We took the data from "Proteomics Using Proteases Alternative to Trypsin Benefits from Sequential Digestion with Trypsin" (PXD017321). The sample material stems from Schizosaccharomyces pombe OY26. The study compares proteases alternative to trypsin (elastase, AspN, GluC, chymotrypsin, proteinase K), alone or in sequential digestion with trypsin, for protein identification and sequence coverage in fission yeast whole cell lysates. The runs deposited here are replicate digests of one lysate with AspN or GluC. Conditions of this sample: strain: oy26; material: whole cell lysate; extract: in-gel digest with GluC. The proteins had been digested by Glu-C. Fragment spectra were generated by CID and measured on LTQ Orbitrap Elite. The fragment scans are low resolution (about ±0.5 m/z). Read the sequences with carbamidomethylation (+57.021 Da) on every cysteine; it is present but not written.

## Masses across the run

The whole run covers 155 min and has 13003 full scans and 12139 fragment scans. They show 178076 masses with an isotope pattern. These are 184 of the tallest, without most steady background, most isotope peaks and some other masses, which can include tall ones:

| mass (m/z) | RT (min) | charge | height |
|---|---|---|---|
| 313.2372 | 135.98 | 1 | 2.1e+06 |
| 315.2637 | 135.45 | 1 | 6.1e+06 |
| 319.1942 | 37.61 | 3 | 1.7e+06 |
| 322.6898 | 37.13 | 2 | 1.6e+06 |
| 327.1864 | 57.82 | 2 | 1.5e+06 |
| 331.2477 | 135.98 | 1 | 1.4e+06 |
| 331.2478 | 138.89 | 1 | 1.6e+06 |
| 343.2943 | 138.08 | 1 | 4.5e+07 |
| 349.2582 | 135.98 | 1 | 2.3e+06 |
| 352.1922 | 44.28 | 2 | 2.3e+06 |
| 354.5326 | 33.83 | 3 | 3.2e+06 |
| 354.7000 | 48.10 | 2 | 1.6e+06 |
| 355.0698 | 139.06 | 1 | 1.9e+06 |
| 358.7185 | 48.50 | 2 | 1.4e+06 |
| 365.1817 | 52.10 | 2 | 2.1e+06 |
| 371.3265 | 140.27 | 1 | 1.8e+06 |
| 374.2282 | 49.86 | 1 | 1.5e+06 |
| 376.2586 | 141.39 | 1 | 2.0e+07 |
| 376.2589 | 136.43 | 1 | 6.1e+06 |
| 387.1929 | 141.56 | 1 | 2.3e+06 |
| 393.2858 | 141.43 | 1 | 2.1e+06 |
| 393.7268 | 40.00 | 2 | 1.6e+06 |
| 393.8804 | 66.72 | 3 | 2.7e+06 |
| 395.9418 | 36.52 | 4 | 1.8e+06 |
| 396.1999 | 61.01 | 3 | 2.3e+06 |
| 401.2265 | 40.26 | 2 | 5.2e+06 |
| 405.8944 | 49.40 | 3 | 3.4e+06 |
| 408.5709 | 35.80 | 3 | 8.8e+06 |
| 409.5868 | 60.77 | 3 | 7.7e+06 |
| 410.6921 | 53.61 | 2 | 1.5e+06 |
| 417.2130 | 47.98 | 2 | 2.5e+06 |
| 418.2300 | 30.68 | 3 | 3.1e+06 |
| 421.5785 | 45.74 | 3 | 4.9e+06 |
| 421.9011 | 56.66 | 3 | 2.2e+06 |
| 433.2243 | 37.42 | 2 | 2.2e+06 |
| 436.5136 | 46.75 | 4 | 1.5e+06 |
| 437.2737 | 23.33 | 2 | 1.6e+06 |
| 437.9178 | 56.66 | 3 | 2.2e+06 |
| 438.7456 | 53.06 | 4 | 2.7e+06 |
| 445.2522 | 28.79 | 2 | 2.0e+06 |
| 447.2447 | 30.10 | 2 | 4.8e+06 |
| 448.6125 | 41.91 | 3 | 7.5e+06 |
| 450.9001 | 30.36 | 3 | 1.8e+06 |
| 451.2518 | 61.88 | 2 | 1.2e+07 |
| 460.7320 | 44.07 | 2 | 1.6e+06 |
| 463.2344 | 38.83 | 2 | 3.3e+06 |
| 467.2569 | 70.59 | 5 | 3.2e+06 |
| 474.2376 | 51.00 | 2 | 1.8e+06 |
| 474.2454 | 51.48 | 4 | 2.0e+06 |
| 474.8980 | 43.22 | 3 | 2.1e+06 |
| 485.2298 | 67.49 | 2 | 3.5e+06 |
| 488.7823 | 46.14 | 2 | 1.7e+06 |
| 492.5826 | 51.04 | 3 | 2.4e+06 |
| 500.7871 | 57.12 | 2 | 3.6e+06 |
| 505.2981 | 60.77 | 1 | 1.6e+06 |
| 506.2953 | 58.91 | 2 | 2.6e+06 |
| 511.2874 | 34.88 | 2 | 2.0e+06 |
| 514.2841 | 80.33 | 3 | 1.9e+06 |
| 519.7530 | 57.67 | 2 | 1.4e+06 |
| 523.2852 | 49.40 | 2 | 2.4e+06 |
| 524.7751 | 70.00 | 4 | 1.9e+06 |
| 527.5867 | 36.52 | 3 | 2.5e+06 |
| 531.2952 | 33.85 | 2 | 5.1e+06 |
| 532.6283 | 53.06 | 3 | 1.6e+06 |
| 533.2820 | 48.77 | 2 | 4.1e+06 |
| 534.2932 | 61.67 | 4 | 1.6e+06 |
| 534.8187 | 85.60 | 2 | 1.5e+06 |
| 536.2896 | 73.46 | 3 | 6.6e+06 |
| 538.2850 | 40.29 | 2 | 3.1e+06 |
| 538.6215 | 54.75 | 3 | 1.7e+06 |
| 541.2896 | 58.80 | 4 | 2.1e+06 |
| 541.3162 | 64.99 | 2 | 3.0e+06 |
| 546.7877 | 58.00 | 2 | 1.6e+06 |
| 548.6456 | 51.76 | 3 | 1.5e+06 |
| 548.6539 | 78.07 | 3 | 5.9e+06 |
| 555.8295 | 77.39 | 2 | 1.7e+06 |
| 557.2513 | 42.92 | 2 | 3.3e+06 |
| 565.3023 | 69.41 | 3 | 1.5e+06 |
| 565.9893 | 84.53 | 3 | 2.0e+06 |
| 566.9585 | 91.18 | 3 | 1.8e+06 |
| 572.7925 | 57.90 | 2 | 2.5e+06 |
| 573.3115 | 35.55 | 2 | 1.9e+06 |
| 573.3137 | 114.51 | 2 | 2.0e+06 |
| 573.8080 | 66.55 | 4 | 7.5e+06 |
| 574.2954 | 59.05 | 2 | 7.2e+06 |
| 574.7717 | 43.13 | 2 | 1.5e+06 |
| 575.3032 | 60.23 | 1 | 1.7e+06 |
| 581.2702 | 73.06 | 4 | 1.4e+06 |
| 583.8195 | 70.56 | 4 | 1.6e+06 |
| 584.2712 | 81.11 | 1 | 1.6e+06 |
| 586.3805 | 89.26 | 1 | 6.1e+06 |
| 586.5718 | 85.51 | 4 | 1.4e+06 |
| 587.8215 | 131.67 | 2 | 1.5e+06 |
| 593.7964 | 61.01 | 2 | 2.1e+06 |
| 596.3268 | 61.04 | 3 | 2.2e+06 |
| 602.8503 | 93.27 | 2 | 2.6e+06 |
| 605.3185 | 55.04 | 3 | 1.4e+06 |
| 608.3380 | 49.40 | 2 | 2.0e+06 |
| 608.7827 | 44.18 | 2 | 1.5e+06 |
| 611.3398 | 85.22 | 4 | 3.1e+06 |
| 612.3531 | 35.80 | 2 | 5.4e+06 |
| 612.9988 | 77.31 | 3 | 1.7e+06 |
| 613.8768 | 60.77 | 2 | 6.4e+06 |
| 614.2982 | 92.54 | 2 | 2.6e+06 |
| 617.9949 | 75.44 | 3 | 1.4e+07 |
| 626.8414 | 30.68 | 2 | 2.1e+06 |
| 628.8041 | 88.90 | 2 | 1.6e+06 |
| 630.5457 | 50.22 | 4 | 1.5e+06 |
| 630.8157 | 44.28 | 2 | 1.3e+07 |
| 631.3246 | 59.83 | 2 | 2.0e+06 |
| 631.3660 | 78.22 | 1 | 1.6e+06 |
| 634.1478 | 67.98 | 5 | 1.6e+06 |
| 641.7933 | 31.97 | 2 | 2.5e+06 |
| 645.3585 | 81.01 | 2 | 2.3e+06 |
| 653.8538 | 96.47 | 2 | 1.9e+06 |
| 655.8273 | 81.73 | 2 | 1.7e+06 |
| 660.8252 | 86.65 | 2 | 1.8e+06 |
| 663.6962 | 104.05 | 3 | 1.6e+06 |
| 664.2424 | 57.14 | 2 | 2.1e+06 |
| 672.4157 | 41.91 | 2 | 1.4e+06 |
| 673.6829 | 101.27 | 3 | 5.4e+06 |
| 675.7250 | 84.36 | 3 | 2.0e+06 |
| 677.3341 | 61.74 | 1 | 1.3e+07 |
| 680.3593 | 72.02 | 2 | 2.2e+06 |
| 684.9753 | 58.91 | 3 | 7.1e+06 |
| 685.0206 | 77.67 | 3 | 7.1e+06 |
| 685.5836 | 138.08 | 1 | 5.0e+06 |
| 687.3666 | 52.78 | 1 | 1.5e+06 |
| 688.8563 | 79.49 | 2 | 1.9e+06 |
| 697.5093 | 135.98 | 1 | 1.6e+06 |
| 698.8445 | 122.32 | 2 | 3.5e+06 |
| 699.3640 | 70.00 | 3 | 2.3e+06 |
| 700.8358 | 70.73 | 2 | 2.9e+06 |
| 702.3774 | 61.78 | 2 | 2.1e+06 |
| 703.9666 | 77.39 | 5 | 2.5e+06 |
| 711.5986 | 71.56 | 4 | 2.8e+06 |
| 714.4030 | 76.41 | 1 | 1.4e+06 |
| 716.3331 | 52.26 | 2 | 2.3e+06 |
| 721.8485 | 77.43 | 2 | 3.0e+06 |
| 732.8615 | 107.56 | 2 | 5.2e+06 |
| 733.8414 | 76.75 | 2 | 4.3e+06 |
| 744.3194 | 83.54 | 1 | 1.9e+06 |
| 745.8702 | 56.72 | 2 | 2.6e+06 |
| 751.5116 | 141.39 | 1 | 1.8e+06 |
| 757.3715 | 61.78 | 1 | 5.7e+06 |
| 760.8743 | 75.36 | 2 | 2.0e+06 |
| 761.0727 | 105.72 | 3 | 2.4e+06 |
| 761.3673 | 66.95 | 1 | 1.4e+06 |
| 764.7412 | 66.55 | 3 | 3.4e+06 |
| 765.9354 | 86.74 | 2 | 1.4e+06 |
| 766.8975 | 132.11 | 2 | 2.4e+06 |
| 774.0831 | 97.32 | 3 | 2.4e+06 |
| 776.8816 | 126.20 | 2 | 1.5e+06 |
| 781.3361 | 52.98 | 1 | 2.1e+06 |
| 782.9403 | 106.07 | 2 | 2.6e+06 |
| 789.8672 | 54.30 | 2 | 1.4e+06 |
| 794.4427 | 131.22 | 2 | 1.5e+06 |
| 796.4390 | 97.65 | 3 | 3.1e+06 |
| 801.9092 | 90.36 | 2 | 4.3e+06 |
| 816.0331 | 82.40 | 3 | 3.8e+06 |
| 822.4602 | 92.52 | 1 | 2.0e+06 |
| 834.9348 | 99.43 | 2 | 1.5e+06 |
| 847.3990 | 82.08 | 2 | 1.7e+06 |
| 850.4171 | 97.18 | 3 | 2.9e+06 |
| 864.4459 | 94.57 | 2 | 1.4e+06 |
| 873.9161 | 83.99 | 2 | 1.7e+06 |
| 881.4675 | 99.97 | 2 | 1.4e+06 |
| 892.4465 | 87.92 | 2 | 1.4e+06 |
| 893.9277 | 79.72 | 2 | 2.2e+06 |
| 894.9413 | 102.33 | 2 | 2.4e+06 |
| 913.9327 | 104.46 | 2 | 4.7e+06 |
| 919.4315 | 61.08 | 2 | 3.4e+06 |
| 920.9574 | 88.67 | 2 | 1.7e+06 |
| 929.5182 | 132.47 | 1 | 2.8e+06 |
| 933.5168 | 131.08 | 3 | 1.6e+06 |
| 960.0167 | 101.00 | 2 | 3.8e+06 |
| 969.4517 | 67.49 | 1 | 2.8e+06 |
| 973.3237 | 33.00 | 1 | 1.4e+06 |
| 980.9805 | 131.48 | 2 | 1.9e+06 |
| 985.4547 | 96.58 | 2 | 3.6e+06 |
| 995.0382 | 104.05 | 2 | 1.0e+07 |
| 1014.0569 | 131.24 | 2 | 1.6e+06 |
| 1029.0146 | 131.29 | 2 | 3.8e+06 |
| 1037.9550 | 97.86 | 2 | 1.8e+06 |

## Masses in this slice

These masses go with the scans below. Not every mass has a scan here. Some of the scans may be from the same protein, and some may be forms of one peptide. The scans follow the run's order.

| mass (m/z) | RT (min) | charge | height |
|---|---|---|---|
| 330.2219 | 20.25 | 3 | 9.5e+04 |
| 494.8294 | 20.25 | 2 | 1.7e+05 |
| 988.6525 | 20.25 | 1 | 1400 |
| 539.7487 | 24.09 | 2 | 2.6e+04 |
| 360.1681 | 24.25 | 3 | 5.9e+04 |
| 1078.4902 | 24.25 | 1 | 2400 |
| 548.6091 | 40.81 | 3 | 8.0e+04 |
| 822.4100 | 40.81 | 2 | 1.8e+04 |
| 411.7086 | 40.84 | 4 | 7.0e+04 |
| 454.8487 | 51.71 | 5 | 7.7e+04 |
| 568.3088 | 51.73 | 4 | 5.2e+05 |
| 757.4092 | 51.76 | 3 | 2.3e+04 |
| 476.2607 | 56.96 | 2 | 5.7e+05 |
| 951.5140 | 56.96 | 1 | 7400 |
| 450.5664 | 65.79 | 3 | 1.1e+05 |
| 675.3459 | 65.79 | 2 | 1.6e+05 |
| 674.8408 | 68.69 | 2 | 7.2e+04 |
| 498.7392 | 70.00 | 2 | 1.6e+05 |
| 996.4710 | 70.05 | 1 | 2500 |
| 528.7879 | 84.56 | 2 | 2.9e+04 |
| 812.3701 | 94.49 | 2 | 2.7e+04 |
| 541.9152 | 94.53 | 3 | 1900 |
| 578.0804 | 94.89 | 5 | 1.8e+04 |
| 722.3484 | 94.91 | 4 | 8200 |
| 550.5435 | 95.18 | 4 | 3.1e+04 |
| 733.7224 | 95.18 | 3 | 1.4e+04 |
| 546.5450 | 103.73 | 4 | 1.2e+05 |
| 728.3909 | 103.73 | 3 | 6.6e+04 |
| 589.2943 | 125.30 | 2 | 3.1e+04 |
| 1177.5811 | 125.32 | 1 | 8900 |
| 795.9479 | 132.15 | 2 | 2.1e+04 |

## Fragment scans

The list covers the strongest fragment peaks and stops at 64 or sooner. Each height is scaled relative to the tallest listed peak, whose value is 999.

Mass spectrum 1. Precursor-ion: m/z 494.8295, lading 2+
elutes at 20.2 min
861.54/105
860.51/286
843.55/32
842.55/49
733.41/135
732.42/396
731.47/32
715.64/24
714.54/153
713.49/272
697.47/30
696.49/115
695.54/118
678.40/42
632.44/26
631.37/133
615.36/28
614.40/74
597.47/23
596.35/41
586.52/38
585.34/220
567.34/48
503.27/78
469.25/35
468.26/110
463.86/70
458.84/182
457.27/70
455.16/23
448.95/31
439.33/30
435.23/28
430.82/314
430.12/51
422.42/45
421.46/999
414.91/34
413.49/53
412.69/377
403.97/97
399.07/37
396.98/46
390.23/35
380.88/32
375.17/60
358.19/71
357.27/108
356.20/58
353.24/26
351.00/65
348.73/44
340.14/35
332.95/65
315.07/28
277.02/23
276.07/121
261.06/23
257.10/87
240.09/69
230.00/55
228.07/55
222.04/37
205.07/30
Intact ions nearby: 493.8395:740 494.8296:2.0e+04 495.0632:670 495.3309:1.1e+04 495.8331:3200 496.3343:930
Peaks accounted for: b2-17 = 240.09, b2 = 257.10, y2 = 276.07, b3-18 = 340.14, b6^2 or y3-18 = 357.27, y3 = 375.17, b7^2 = 421.46, y7^2 = 430.82, b4-18 = 468.26, y4 = 503.27, b5-18 = 596.35, b5 = 614.40, b5 M+1 = 615.36, y5 = 631.37, y5 M+1 = 632.44, b6-18 = 695.54, b6 = 713.49, b6 M+1 = 714.54, y6 = 732.42, y6 M+1 = 733.41, y7-18 = 842.55, y7 = 860.51, y7 M+1 = 861.54
Ranking: {"KKTKKVKE": "very high, 99%"}
Protein: Heat shock protein 90 homolog (swo1, P41887)

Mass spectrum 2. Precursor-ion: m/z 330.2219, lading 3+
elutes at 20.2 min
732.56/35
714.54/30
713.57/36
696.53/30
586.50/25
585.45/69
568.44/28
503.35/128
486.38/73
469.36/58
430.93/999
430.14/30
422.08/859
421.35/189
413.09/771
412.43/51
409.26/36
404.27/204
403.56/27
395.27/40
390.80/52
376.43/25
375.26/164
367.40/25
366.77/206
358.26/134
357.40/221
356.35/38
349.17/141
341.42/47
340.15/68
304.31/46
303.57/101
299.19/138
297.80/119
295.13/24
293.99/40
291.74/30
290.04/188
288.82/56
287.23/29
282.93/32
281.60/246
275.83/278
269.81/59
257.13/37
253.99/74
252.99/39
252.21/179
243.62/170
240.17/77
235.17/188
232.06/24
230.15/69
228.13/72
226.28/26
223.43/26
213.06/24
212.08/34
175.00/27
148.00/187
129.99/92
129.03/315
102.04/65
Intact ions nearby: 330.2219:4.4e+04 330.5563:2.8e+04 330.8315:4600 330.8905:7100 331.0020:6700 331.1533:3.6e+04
Same neutral mass as scan 1, in a different charge state and at about the same time. The peaks in common include scan 1's b2, b6, b7^2, y3, y4, y6 and y7^2.
Peaks accounted for: b2^2 = 129.03, y1 = 148.00, b2-17 = 240.17, y4^2 = 252.21, b2 = 257.13, b7^3 or y7-18^3 = 281.60, b5-17^2 or b5-18^2 = 299.19, b6^2 = 357.40, y6^2 = 366.77, y3 = 375.26, y3 M+1 = 376.43, b7^2 = 421.35, y7^2 = 430.93, b4 = 486.38, y4 = 503.35, b6 = 713.57, y6 = 732.56
Ranking: {"KKTKKVKE": "very high, 99%"}
Protein: Heat shock protein 90 homolog (swo1, P41887)

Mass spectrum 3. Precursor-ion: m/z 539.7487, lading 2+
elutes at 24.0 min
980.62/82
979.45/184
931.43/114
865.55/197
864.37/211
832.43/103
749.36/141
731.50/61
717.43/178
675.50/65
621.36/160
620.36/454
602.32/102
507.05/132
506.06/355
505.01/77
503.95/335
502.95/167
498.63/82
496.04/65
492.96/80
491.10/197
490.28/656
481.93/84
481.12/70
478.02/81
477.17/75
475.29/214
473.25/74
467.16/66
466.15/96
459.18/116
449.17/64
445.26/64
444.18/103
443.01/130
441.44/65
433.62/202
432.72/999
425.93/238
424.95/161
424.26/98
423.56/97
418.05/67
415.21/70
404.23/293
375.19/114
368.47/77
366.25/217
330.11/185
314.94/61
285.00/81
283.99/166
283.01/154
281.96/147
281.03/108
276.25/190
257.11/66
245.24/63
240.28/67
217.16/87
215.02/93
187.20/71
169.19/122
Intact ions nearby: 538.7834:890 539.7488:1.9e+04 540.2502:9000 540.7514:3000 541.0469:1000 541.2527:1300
Peaks accounted for: a2 = 187.20, b2 = 215.02, y2 = 276.25, b3 = 330.11, y6^2 = 375.19, y3 = 404.23, y7^2 = 432.72, b4 = 459.18, y8^2 = 490.28, y5-18 = 602.32, y5 = 620.36, y5 M+1 = 621.36, y6 = 749.36, y7 = 864.37, b8 = 931.43, y8 = 979.45, y8 M+1 = 980.62
Ranking: {"VDDESEKKE": "very high, 99%"}
Protein: Heat shock protein 90 homolog (swo1, P41887)

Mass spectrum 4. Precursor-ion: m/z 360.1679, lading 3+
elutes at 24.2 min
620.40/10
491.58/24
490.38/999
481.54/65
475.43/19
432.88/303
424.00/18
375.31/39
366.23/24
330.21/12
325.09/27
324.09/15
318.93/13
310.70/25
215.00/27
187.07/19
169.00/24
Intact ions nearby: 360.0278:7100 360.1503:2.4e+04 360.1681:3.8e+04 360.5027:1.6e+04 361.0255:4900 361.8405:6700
Same neutral mass as scan 3, in a different charge state and at about the same time. Shared peaks include that scan's b2, b3, y5, y6^2, y7^2 and y8^2.
Peaks accounted for: b2 = 215.00, y5^2 = 310.70, b3 = 330.21, y6-18^2 = 366.23, y6^2 = 375.31, y7^2 = 432.88, y8^2 = 490.38, y5 = 620.40
Ranking: {"VDDESEKKE": "very high, 99%"}
Protein: Heat shock protein 90 homolog (swo1, P41887)

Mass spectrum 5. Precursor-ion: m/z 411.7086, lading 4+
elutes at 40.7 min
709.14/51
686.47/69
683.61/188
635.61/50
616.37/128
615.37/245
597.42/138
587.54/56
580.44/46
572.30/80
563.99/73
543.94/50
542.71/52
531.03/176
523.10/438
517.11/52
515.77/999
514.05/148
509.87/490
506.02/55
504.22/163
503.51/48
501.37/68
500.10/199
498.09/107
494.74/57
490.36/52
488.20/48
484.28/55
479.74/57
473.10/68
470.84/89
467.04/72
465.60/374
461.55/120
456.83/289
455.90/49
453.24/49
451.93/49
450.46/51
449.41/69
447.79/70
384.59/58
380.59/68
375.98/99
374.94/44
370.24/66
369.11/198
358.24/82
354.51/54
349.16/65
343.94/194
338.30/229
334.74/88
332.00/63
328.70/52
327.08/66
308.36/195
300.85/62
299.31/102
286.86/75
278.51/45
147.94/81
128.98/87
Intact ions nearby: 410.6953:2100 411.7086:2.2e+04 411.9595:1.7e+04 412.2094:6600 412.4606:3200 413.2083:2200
Peaks accounted for: y1 = 147.94, y5^2 = 308.36, y6^2 or b9^3 = 343.94, b6^2 = 358.24, b4-18 = 453.24, y8^2 = 465.60, b8-18^2 = 470.84, b8^2 = 479.74, y9^2 = 523.10, a5 = 572.30, y5-18 = 597.42, y5 = 615.37, y5 M+1 = 616.37, y6 = 686.47
Ranking: {"VKNEEDDKAPKIEE": "very high, 99%"}
Protein: Heat shock protein 90 homolog (swo1, P41887)

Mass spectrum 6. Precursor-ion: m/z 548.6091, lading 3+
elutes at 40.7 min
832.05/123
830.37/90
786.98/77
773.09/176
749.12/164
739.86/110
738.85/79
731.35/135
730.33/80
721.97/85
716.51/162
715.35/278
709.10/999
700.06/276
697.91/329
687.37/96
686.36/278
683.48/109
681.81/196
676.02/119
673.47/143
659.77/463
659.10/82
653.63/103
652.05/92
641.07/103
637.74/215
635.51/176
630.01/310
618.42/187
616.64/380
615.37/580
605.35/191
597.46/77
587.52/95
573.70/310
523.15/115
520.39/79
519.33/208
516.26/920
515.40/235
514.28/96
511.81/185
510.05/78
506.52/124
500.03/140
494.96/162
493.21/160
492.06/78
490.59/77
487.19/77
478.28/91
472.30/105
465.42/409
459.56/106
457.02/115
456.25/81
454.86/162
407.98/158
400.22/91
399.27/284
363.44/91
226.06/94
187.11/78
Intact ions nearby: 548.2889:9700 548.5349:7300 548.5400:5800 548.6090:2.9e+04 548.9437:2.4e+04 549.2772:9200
Same neutral mass as scan 5, in a different charge state and at about the same time. The peaks in common include that scan's y5, y6, y8^2 and y9^2.
Peaks accounted for: y7^2 = 407.98, y8^2 = 465.42, b9^2 = 515.40, y9^2 = 523.15, y10^2 = 587.52, y5-18 = 597.46, y5 = 615.37, y11^2 = 652.05, y6 = 686.36, y6 M+1 = 687.37, y12^2 = 709.10, b6 = 715.35, b6 M+1 = 716.51, b13^2 = 749.12, y13^2 = 773.09, b7 = 830.37
Ranking: {"VKNEEDDKAPKIEE": "very high, 99%"}
Protein: Heat shock protein 90 homolog (swo1, P41887)

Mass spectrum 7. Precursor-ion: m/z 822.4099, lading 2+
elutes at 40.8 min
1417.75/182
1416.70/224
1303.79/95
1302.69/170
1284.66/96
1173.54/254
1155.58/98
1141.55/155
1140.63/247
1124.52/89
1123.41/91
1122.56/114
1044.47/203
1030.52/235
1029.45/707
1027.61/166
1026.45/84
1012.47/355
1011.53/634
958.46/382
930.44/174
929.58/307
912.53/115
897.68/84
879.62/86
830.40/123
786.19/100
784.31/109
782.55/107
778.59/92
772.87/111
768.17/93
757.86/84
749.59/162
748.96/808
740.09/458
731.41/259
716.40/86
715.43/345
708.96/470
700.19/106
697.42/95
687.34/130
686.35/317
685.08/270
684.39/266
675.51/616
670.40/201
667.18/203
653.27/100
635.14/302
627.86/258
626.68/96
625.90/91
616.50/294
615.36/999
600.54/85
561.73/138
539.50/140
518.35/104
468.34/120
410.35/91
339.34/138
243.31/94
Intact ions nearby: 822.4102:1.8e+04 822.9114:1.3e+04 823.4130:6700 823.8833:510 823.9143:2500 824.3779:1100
The same neutral mass as scan 6, at another charge and at about the same time. Recurring here: scan 6's b6, b7, b13^2, y5, y6, y12^2 and y13^2.
Peaks accounted for: y4 = 518.35, y5 = 615.36, y5 M+1 = 616.50, b11^2 = 627.86, b12^2 = 684.39, y6 = 686.35, b6-18 = 697.42, y12^2 = 708.96, b6 = 715.43, b6 M+1 = 716.40, b13^2 = 748.96, y13^2 = 772.87, b7 = 830.40, y8 = 929.58, y8 M+1 = 930.44, b8 = 958.46, b9-18 = 1011.53, b9-18 M+1 = 1012.47, b9 = 1029.45, b9 M+1 = 1030.52, y9 = 1044.47, y10-18 = 1155.58, y10 = 1173.54, y11 = 1302.69, y11 M+1 = 1303.79, y12 = 1416.70, y12 M+1 = 1417.75
Ranking: {"VKNEEDDKAPKIEE": "very high, 99%"}
Protein: Heat shock protein 90 homolog (swo1, P41887)

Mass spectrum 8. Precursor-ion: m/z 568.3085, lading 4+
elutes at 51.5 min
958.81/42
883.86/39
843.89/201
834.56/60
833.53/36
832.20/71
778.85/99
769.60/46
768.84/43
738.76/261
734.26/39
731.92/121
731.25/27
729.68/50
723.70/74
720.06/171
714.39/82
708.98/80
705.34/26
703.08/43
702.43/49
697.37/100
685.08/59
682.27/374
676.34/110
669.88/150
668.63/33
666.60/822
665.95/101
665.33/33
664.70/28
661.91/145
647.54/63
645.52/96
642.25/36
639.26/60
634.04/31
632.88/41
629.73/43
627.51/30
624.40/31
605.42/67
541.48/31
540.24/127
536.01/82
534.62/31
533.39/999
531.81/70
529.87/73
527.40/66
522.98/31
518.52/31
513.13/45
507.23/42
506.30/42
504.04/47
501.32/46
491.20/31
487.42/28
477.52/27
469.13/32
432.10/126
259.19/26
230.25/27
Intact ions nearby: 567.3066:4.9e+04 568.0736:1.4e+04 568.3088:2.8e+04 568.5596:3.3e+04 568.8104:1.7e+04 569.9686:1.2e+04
Peaks accounted for: y4 = 506.30, y11^2 = 645.52, b6 = 682.27, y18^3 = 720.06, y6 = 734.26, y12^2 = 738.76, b14^2 = 833.53, y14^2 = 843.89
Ranking: {"LNKTKPIWTRNPSEVTKEE": "very high, 99%"}
Protein: Heat shock protein 90 homolog (swo1, P41887)

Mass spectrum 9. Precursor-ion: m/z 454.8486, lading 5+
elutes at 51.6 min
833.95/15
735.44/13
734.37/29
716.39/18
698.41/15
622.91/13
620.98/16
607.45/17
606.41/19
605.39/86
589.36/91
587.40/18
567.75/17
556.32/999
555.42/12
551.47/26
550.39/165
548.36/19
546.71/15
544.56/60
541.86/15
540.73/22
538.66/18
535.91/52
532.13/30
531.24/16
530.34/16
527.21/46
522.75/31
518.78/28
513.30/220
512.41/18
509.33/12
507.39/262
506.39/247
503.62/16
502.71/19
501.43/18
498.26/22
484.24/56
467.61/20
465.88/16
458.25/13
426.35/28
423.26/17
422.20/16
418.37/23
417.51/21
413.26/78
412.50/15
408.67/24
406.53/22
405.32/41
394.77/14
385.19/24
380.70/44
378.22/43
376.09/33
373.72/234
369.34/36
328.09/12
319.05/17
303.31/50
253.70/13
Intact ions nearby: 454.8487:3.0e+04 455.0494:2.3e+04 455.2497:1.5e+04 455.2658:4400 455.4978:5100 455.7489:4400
Peaks accounted for: y5^2 = 303.31, y3 = 405.32, y4 = 506.39, b13^3 = 513.30, b14-18^3 or b14-17^3 = 550.39, b14^3 = 556.32, b15^3 = 589.36, y5 = 605.39, y5 M+1 = 606.41, y6 = 734.37, y6 M+1 = 735.44
Ranking: {"LNKTKPIWTRNPSEVTKEE": "very high, 98%"}
Protein: Heat shock protein 90 homolog (swo1, P41887)

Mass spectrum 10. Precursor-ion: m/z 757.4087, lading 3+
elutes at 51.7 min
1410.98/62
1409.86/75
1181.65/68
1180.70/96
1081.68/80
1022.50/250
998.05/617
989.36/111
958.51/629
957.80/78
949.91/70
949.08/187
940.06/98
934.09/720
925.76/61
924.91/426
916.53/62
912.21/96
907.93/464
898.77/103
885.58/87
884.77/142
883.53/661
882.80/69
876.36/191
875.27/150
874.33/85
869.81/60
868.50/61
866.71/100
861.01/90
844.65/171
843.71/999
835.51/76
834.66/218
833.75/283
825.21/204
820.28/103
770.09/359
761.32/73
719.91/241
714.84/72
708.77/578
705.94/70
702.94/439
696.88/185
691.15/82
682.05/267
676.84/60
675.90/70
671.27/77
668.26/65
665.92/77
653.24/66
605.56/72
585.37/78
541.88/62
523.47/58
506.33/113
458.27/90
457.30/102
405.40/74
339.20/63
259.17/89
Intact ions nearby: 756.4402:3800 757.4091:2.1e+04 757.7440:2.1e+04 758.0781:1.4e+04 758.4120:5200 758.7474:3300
Same neutral mass as scan 8, in a different charge state and at about the same time. Recurring here: that scan's b14^2, y4, y14^2 and y18^3.
Peaks accounted for: y2-18 = 259.17, b3-17 = 339.20, y3 = 405.40, b4 = 457.30, y4 = 506.33, b9^2 = 541.88, b5 = 585.37, y17^3 = 682.05, b18^3 = 708.77, y18^3 = 719.91, b14^2 = 833.75, y14^2 = 843.71, b15-18^2 or b15-17^2 = 874.33, y15^2 = 907.93, b16-18^2 or b16-17^2 = 924.91, y16-18^2 = 949.08, b17^2 = 998.05, y17^2 = 1022.50
Ranking: {"LNKTKPIWTRNPSEVTKEE": "very high, 99%"}
Protein: Heat shock protein 90 homolog (swo1, P41887)

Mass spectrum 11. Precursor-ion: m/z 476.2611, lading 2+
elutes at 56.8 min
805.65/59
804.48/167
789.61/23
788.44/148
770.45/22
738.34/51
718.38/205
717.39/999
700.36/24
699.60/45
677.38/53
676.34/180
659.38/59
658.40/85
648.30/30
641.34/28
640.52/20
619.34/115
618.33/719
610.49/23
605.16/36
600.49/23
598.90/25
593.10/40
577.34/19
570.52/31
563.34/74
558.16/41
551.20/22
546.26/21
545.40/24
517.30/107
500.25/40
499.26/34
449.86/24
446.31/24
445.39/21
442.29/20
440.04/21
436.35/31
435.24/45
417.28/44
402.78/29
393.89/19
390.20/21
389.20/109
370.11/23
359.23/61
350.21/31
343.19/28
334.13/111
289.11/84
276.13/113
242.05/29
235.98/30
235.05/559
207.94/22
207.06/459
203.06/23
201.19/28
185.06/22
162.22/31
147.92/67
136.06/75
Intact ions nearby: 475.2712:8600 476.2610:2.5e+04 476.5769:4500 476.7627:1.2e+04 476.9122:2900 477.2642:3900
Peaks accounted for: a2 = 207.06, b2 = 235.05, y2 = 276.13, b3 = 334.13, y3 = 389.20, y3 M+1 = 390.20, b4-18 = 417.28, b4 = 435.24, y4-18 = 499.26, y4-17 = 500.25, y4 = 517.30, b5 = 563.34, y5 = 618.33, y5 M+1 = 619.34, b6-18 = 658.40, b6 = 676.34, b6 M+1 = 677.38, y6 = 717.39, y6 M+1 = 718.38, y7-18 = 770.45, y7 = 788.44, y7 M+1 = 789.61, b7 = 804.48, b7 M+1 = 805.65
Ranking: {"YAVTQLKE": "very high, 99%"}
Protein: Heat shock protein 90 homolog (swo1, P41887)

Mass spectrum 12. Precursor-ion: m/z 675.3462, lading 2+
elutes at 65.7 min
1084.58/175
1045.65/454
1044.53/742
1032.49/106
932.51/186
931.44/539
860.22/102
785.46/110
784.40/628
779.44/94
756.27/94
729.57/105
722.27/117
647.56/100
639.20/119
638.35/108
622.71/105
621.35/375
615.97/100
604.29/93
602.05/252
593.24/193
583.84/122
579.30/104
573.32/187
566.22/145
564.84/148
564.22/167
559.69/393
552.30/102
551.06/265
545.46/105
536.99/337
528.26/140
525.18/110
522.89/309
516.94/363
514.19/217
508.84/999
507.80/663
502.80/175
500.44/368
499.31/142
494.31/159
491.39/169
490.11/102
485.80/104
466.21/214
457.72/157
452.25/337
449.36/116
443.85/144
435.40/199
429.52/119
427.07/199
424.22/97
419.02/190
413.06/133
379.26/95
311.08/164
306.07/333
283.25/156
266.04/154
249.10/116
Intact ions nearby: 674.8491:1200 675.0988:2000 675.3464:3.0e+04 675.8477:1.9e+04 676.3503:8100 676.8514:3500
Peaks accounted for: b2-17 = 249.10, b2 = 266.04, y3 = 306.07, b8^2 = 522.89, y5 = 566.22, b5-17 = 604.29, b5 = 621.35, b6 = 784.40, b6 M+1 = 785.46, b7 = 931.44, b7 M+1 = 932.51, b8 = 1044.53, b8 M+1 = 1045.65, y9 = 1084.58
Ranking: {"HQKNIYFITGE": "very high, 99%"}
Protein: Heat shock protein 90 homolog (swo1, P41887)

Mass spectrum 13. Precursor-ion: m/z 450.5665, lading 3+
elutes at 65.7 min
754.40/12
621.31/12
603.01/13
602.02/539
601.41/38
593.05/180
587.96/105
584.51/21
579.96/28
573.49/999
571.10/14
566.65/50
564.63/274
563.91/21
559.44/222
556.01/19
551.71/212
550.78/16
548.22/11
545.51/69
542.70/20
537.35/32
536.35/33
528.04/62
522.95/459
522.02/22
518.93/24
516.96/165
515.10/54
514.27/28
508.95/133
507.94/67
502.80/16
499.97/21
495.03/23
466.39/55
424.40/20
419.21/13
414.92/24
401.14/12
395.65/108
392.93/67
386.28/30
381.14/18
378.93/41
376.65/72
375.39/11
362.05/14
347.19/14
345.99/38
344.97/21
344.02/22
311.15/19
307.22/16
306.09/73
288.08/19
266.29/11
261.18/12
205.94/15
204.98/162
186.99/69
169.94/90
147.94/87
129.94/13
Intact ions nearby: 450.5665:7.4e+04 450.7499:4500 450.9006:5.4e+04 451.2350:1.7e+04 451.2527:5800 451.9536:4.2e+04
Same neutral mass as scan 12, at another charge and at about the same time. Shared peaks include scan 12's b5, b8^2 and y3.
Peaks accounted for: y1 = 147.94, y2-18 = 186.99, y2 = 204.98, y3 = 306.09, b7^2 = 466.39, b8^2 = 522.95, b9-18^2 or b9-17^2 = 564.63, b9^2 = 573.49, b10-18^2 or b10-17^2 = 593.05, b10^2 = 602.02, b5 = 621.31
Ranking: {"HQKNIYFITGE": "very high, 99%"}
Protein: Heat shock protein 90 homolog (swo1, P41887)

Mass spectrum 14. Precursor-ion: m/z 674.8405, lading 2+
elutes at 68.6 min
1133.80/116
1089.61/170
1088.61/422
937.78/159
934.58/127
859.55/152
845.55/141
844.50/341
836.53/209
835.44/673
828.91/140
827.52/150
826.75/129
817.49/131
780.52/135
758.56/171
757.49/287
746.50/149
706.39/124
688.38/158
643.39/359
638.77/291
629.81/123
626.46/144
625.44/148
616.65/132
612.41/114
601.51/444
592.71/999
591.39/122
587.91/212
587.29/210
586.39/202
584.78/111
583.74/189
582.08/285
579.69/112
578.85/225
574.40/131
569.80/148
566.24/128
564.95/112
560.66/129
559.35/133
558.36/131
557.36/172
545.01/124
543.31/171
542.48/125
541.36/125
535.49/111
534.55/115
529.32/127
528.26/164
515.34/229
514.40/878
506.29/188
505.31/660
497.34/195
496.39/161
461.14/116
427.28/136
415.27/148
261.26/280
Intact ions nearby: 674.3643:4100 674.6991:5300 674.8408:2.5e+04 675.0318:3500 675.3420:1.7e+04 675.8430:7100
Peaks accounted for: y2 = 261.26, b4 = 415.27, b5-18 = 496.39, b5-17 = 497.34, y4 = 505.31, y4 M+1 = 506.29, b5 = 514.40, b5 M+1 = 515.34, y5-18 = 574.40, b11^2 = 601.51, b6-18 = 625.44, b6 = 643.39, y6-18 = 688.38, y6 = 706.39, b7 = 757.49, b7 M+1 = 758.56, y7-18 = 817.49, y7 = 835.44, y7 M+1 = 836.53, b8 = 844.50, b8 M+1 = 845.55, y8 = 934.58, b10 = 1088.61, b10 M+1 = 1089.61
Ranking: {"SKQAVENSPFLE": "very high, 99%"}
Protein: Heat shock protein 90 homolog (swo1, P41887)

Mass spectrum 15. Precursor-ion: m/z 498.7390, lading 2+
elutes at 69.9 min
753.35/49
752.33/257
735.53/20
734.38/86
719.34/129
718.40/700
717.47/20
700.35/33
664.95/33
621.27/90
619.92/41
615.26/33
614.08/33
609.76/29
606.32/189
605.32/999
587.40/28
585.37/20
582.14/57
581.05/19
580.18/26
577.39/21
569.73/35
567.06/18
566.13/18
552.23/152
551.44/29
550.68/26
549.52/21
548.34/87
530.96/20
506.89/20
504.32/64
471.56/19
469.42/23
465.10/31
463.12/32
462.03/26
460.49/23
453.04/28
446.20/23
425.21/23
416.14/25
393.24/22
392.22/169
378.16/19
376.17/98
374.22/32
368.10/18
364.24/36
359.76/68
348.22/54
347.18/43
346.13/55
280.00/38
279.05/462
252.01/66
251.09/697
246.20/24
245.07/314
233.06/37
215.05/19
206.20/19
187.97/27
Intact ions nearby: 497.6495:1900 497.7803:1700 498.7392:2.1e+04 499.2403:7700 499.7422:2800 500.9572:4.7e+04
Peaks accounted for: y2 = 245.07, a2 = 251.09, b2 = 279.05, a3 = 364.24, b3-18 = 374.22, y3 = 376.17, b3 = 392.22, b3 M+1 = 393.24, y4 = 504.32, y5 = 605.32, y5 M+1 = 606.32, b5 = 621.27, y6-18 = 700.35, y6 = 718.40, y6 M+1 = 719.34, b6-18 = 734.38, b6-18 M+1 = 735.53, b6 = 752.33, b6 M+1 = 753.35
Ranking: {"DYITKMPE": "very high, 99%"}
Protein: Heat shock protein 90 homolog (swo1, P41887)

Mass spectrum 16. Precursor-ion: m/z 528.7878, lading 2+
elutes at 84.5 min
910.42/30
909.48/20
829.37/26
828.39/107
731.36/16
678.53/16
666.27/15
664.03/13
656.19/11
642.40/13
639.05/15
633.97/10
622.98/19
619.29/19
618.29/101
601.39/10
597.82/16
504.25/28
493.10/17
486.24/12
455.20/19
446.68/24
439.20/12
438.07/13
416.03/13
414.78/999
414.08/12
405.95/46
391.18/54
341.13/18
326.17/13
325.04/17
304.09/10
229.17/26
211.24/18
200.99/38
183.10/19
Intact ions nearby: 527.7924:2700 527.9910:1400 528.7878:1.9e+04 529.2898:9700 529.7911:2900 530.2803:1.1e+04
Peaks accounted for: a2 = 200.99, b2 = 229.17, y3 = 391.18, y7^2 = 414.78, y4 = 504.25, y5 = 618.29, y5 M+1 = 619.29, y7 = 828.39, y7 M+1 = 829.37
Ranking: {"DLPLNLSRE": "very high, 99%"}
Protein: Heat shock protein 90 homolog (swo1, P41887)

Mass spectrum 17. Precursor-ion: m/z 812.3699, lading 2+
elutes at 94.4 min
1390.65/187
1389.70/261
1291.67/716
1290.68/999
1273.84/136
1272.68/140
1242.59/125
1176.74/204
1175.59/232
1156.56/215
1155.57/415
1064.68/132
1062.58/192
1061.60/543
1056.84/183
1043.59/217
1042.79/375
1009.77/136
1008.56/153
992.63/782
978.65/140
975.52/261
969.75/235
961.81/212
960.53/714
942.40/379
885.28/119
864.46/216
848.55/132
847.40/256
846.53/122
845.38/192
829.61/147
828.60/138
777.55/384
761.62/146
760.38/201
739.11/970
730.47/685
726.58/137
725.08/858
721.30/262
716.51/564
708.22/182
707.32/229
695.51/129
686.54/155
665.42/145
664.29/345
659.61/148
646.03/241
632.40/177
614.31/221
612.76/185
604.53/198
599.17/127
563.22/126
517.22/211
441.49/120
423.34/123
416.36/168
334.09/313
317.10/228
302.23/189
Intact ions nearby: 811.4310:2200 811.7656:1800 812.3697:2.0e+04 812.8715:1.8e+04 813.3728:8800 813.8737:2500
Peaks accounted for: y2 = 334.09, y4 = 563.22, b5-18 = 614.31, b5 = 632.40, b11^2 = 646.03, y5 = 664.29, y5 M+1 = 665.42, y11^2 = 695.51, b12^2 = 739.11, b6 = 760.38, y6 = 777.55, b7 = 847.40, b7 M+1 = 848.55, y7 = 864.46, b8 = 960.53, y8-17 = 975.52, y8 = 992.63, b9 = 1061.60, b9 M+1 = 1062.58, y9 = 1155.57, y9 M+1 = 1156.56, b10 = 1175.59, b10 M+1 = 1176.74, b11-18 = 1272.68, b11-18 M+1 = 1273.84, b11 = 1290.68, b11 M+1 = 1291.67, y11 = 1389.70, y11 M+1 = 1390.65
Ranking: {"YASFYKSLTNDWE": "very high, 99%"}
Protein: Heat shock protein 90 homolog (swo1, P41887)

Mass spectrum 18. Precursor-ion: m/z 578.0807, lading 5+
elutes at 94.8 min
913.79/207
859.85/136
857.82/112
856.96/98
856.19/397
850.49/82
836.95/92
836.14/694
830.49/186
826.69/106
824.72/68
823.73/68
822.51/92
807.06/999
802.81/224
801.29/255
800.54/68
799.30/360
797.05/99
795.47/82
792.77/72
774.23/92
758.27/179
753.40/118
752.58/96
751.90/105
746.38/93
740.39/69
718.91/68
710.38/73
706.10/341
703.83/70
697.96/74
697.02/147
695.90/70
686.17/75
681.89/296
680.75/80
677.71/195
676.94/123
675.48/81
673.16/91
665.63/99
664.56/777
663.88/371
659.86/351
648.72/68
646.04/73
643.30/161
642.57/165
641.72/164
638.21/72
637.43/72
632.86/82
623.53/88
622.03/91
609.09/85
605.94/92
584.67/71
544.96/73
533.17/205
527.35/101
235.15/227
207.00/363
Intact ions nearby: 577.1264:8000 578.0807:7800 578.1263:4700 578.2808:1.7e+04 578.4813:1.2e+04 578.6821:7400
Peaks accounted for: a2 = 207.00, b2 = 235.15, y13^3 = 533.17, y16^3 = 643.30, b11^2 = 646.04, y12^2 = 706.10, y6 = 746.38, y19^3 = 752.58, y13^2 = 799.30, y20^3 = 807.06, y14^2 or y21^3 = 856.19, y15^2 or b23^3 = 913.79
Ranking: {"YASFYKSLTNDWEDHLAVKHFSVE": "very high, 99%"}
Protein: Heat shock protein 90 homolog (swo1, P41887)

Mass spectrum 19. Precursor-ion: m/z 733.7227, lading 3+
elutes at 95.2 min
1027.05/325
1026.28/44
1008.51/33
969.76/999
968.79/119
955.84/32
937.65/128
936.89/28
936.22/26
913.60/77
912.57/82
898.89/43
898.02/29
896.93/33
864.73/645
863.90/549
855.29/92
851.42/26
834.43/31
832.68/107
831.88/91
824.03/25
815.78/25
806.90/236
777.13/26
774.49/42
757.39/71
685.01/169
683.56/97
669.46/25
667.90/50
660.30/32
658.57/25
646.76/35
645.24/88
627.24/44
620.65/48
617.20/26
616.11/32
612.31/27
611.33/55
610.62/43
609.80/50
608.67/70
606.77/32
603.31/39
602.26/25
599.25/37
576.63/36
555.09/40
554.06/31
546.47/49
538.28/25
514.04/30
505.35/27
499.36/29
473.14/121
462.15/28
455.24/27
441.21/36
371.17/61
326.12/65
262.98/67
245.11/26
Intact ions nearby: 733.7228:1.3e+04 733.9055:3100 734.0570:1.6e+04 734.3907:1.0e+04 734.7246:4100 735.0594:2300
Peaks accounted for: y2 = 262.98, y4-18 = 455.24, y4 = 473.14, b11^2 = 683.56, b17^3 = 685.01, b13^2 = 806.90, y7 = 834.43, b14^2 = 863.90, b15^2 = 912.57, b16^2 = 968.79
Ranking: {"IFRAKKFDVLFM[Oxidation]VDPIDE": "very high, 99%"}
Protein: Heat shock protein 90 homolog (swo1, P41887)

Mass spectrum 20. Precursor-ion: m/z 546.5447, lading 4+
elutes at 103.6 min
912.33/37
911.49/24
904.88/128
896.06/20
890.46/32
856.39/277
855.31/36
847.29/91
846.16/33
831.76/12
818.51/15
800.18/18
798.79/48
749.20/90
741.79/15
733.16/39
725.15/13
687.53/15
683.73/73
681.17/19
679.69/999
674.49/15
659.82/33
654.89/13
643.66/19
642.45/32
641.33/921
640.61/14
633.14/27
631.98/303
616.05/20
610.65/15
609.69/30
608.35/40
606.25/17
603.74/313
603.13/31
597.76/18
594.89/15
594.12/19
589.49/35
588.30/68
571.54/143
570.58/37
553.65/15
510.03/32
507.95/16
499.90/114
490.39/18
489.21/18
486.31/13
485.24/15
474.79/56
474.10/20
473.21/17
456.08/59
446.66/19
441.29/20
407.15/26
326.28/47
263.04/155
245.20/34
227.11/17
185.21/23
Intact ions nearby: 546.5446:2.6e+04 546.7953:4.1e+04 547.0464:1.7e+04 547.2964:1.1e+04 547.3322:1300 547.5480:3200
Compared with scan 19, this peptide measures about 16.00 Da lighter. The peaks in common include that scan's y2. Moved by the same mass, divided by the ion's charge: scan 19's b14^2 to 856.39, b15^2 to 904.88, b17^3 to 679.69.
Peaks accounted for: y2 = 263.04, b12^3 = 499.90, y5 = 588.30, y5 M+1 = 589.49, b15^3 = 603.74, b16^3 = 641.33, b17^3 = 679.69, b12^2 = 749.20, b14-18^2 = 847.29, b14^2 = 856.39, b15^2 = 904.88
Ranking: {"IFRAKKFDVLFMVDPIDE": "very high, 99%"}
Protein: Heat shock protein 90 homolog (swo1, P41887)

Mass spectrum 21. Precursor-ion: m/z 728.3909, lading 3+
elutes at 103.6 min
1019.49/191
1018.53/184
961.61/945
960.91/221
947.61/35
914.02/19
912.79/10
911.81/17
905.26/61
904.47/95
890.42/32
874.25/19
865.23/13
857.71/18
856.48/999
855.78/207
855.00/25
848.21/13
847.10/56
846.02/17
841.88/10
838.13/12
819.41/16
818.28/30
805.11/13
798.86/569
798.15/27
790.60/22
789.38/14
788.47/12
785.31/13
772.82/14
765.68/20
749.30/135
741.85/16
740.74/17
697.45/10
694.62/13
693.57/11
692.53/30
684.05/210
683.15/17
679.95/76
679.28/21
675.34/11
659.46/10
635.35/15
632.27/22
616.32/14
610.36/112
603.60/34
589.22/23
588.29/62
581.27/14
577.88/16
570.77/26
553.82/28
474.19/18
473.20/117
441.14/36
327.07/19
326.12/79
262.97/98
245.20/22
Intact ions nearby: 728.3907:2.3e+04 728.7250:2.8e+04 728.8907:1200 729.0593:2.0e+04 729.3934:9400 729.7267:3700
Same neutral mass as scan 20, at another charge and at about the same time. Recurring here: that scan's b12^2, b15^2, y2 and y5.
Peaks accounted for: y2 = 262.97, y4 = 473.20, y4 M+1 = 474.19, y5 = 588.29, y5 M+1 = 589.22, b10^2 = 610.36, b12^2 = 749.30, b13^2 = 798.86, y7 = 818.28, y7 M+1 = 819.41, b14-18^2 = 847.10, b14^2 = 855.78, b15^2 = 904.47, b16^2 = 960.91, b17^2 = 1018.53
Ranking: {"IFRAKKFDVLFMVDPIDE": "very high, 99%"}
Protein: Heat shock protein 90 homolog (swo1, P41887)

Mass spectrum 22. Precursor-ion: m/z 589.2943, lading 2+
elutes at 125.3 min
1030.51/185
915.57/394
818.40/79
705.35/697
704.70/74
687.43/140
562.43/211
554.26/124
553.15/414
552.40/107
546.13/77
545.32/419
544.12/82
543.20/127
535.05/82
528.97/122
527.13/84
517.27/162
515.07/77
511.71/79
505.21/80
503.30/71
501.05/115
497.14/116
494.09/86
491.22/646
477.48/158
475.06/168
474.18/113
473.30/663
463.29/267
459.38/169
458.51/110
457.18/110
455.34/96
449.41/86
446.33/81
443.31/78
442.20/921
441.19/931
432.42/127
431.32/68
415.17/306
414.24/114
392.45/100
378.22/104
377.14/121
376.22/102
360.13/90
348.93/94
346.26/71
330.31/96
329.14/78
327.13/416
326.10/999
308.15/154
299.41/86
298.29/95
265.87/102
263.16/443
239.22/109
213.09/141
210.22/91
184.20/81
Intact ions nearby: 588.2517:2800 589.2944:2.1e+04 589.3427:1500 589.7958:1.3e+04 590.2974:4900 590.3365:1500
Relative to scan 21, the neutral mass is about 1005.58 Da lighter. Shared peaks include that scan's y2, y4 and y7.
Peaks accounted for: b2 = 213.09, y2 = 263.16, b3 = 360.13, y3 = 376.22, a4 = 463.29, y4 = 473.30, y4 M+1 = 474.18, b4 = 491.22, y6 or b6-18 = 687.43, b6 = 705.35, y7 = 818.40, b8 = 915.57, b9 = 1030.51
Ranking: {"VLFMVDPIDE": "very high, 99%"}
Protein: Heat shock protein 90 homolog (swo1, P41887)

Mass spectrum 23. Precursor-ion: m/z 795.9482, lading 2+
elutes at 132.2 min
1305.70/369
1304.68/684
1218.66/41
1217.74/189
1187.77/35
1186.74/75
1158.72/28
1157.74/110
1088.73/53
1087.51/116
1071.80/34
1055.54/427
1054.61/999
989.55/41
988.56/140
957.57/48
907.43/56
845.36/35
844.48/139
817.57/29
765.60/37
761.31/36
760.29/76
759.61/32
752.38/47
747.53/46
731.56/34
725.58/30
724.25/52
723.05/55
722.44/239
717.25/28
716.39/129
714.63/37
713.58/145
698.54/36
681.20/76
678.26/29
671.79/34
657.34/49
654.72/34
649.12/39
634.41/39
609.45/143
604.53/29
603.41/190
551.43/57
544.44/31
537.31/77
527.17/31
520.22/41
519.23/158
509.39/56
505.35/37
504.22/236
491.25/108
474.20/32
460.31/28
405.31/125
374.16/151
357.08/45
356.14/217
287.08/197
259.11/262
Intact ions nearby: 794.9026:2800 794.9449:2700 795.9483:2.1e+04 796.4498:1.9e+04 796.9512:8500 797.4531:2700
Peaks accounted for: a2 = 259.11, b2 or y2-17 = 287.08, b3-18 = 356.14, b3-18 M+1 = 357.08, b3 = 374.16, y3 = 405.31, y4 = 504.22, y4 M+1 = 505.35, a4 = 509.39, b4-18 = 519.23, b4 = 537.31, y5 = 603.41, y5 M+1 = 604.53, y10^2 = 609.45, b5 = 634.41, b12-18^2 = 713.58, y6 = 716.39, y6 M+1 = 717.25, b12^2 = 722.44, b6 = 747.53, y7 = 844.48, y7 M+1 = 845.36, y8 = 957.57, b8 = 988.56, b8 M+1 = 989.55, y9 = 1054.61, y9 M+1 = 1055.54, b9 = 1087.51, b10 = 1186.74, b10 M+1 = 1187.77, y10 = 1217.74, y10 M+1 = 1218.66, y11 = 1304.68, y11 M+1 = 1305.70
Ranking: {"[Delta:H(2)C(2)]-FISYPIQLVVTRE": "high, 85%", "other": "very low, 15%"}
Protein: Heat shock protein 90 homolog (swo1, P41887)

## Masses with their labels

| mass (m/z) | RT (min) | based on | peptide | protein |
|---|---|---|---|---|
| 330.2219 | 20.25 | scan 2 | KKTKKVKE | swo1 |
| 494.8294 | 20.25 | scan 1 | KKTKKVKE | swo1 |
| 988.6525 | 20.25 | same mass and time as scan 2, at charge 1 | KKTKKVKE | swo1 |
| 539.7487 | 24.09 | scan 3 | VDDESEKKE | swo1 |
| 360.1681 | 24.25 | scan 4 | VDDESEKKE | swo1 |
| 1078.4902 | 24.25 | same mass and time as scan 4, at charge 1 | VDDESEKKE | swo1 |
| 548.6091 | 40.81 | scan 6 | VKNEEDDKAPKIEE | swo1 |
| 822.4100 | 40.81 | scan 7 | VKNEEDDKAPKIEE | swo1 |
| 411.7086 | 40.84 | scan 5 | VKNEEDDKAPKIEE | swo1 |
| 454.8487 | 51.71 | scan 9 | LNKTKPIWTRNPSEVTKEE | swo1 |
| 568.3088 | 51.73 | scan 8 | LNKTKPIWTRNPSEVTKEE | swo1 |
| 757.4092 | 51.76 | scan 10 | LNKTKPIWTRNPSEVTKEE | swo1 |
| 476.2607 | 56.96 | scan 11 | YAVTQLKE | swo1 |
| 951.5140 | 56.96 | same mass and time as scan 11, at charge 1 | YAVTQLKE | swo1 |
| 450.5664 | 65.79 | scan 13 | HQKNIYFITGE | swo1 |
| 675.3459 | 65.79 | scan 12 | HQKNIYFITGE | swo1 |
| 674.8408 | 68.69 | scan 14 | SKQAVENSPFLE | swo1 |
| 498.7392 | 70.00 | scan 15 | DYITKMPE | swo1 |
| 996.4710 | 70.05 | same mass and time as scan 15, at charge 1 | DYITKMPE | swo1 |
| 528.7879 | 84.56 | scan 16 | DLPLNLSRE | swo1 |
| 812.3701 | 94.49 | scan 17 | YASFYKSLTNDWE | swo1 |
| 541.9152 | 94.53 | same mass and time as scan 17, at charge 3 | YASFYKSLTNDWE | swo1 |
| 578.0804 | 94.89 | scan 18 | YASFYKSLTNDWEDHLAVKHFSVE | swo1 |
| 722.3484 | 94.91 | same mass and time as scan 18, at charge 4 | YASFYKSLTNDWEDHLAVKHFSVE | swo1 |
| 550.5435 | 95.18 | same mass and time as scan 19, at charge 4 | IFRAKKFDVLFM[Oxidation]VDPIDE | swo1 |
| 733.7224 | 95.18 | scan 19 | IFRAKKFDVLFM[Oxidation]VDPIDE | swo1 |
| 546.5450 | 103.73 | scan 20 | IFRAKKFDVLFMVDPIDE | swo1 |
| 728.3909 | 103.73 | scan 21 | IFRAKKFDVLFMVDPIDE | swo1 |
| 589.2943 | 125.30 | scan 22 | VLFMVDPIDE | swo1 |
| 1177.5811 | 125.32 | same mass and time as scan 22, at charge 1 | VLFMVDPIDE | swo1 |
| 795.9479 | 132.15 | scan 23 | [Delta:H(2)C(2)]-FISYPIQLVVTRE | swo1 |

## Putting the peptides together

- Scans 1, 2, 3, 4, 5, 6, 7, 8, 9, 10, 11, 12, 13, 14, 15, 16, 17, 18, 19, 20, 21, 22 and 23: 14 peptides of Heat shock protein 90 homolog (swo1, P41887). These scans cover residues 201-213, 227-257, 265-307, 368-376 and 454-510 of its 704 residues.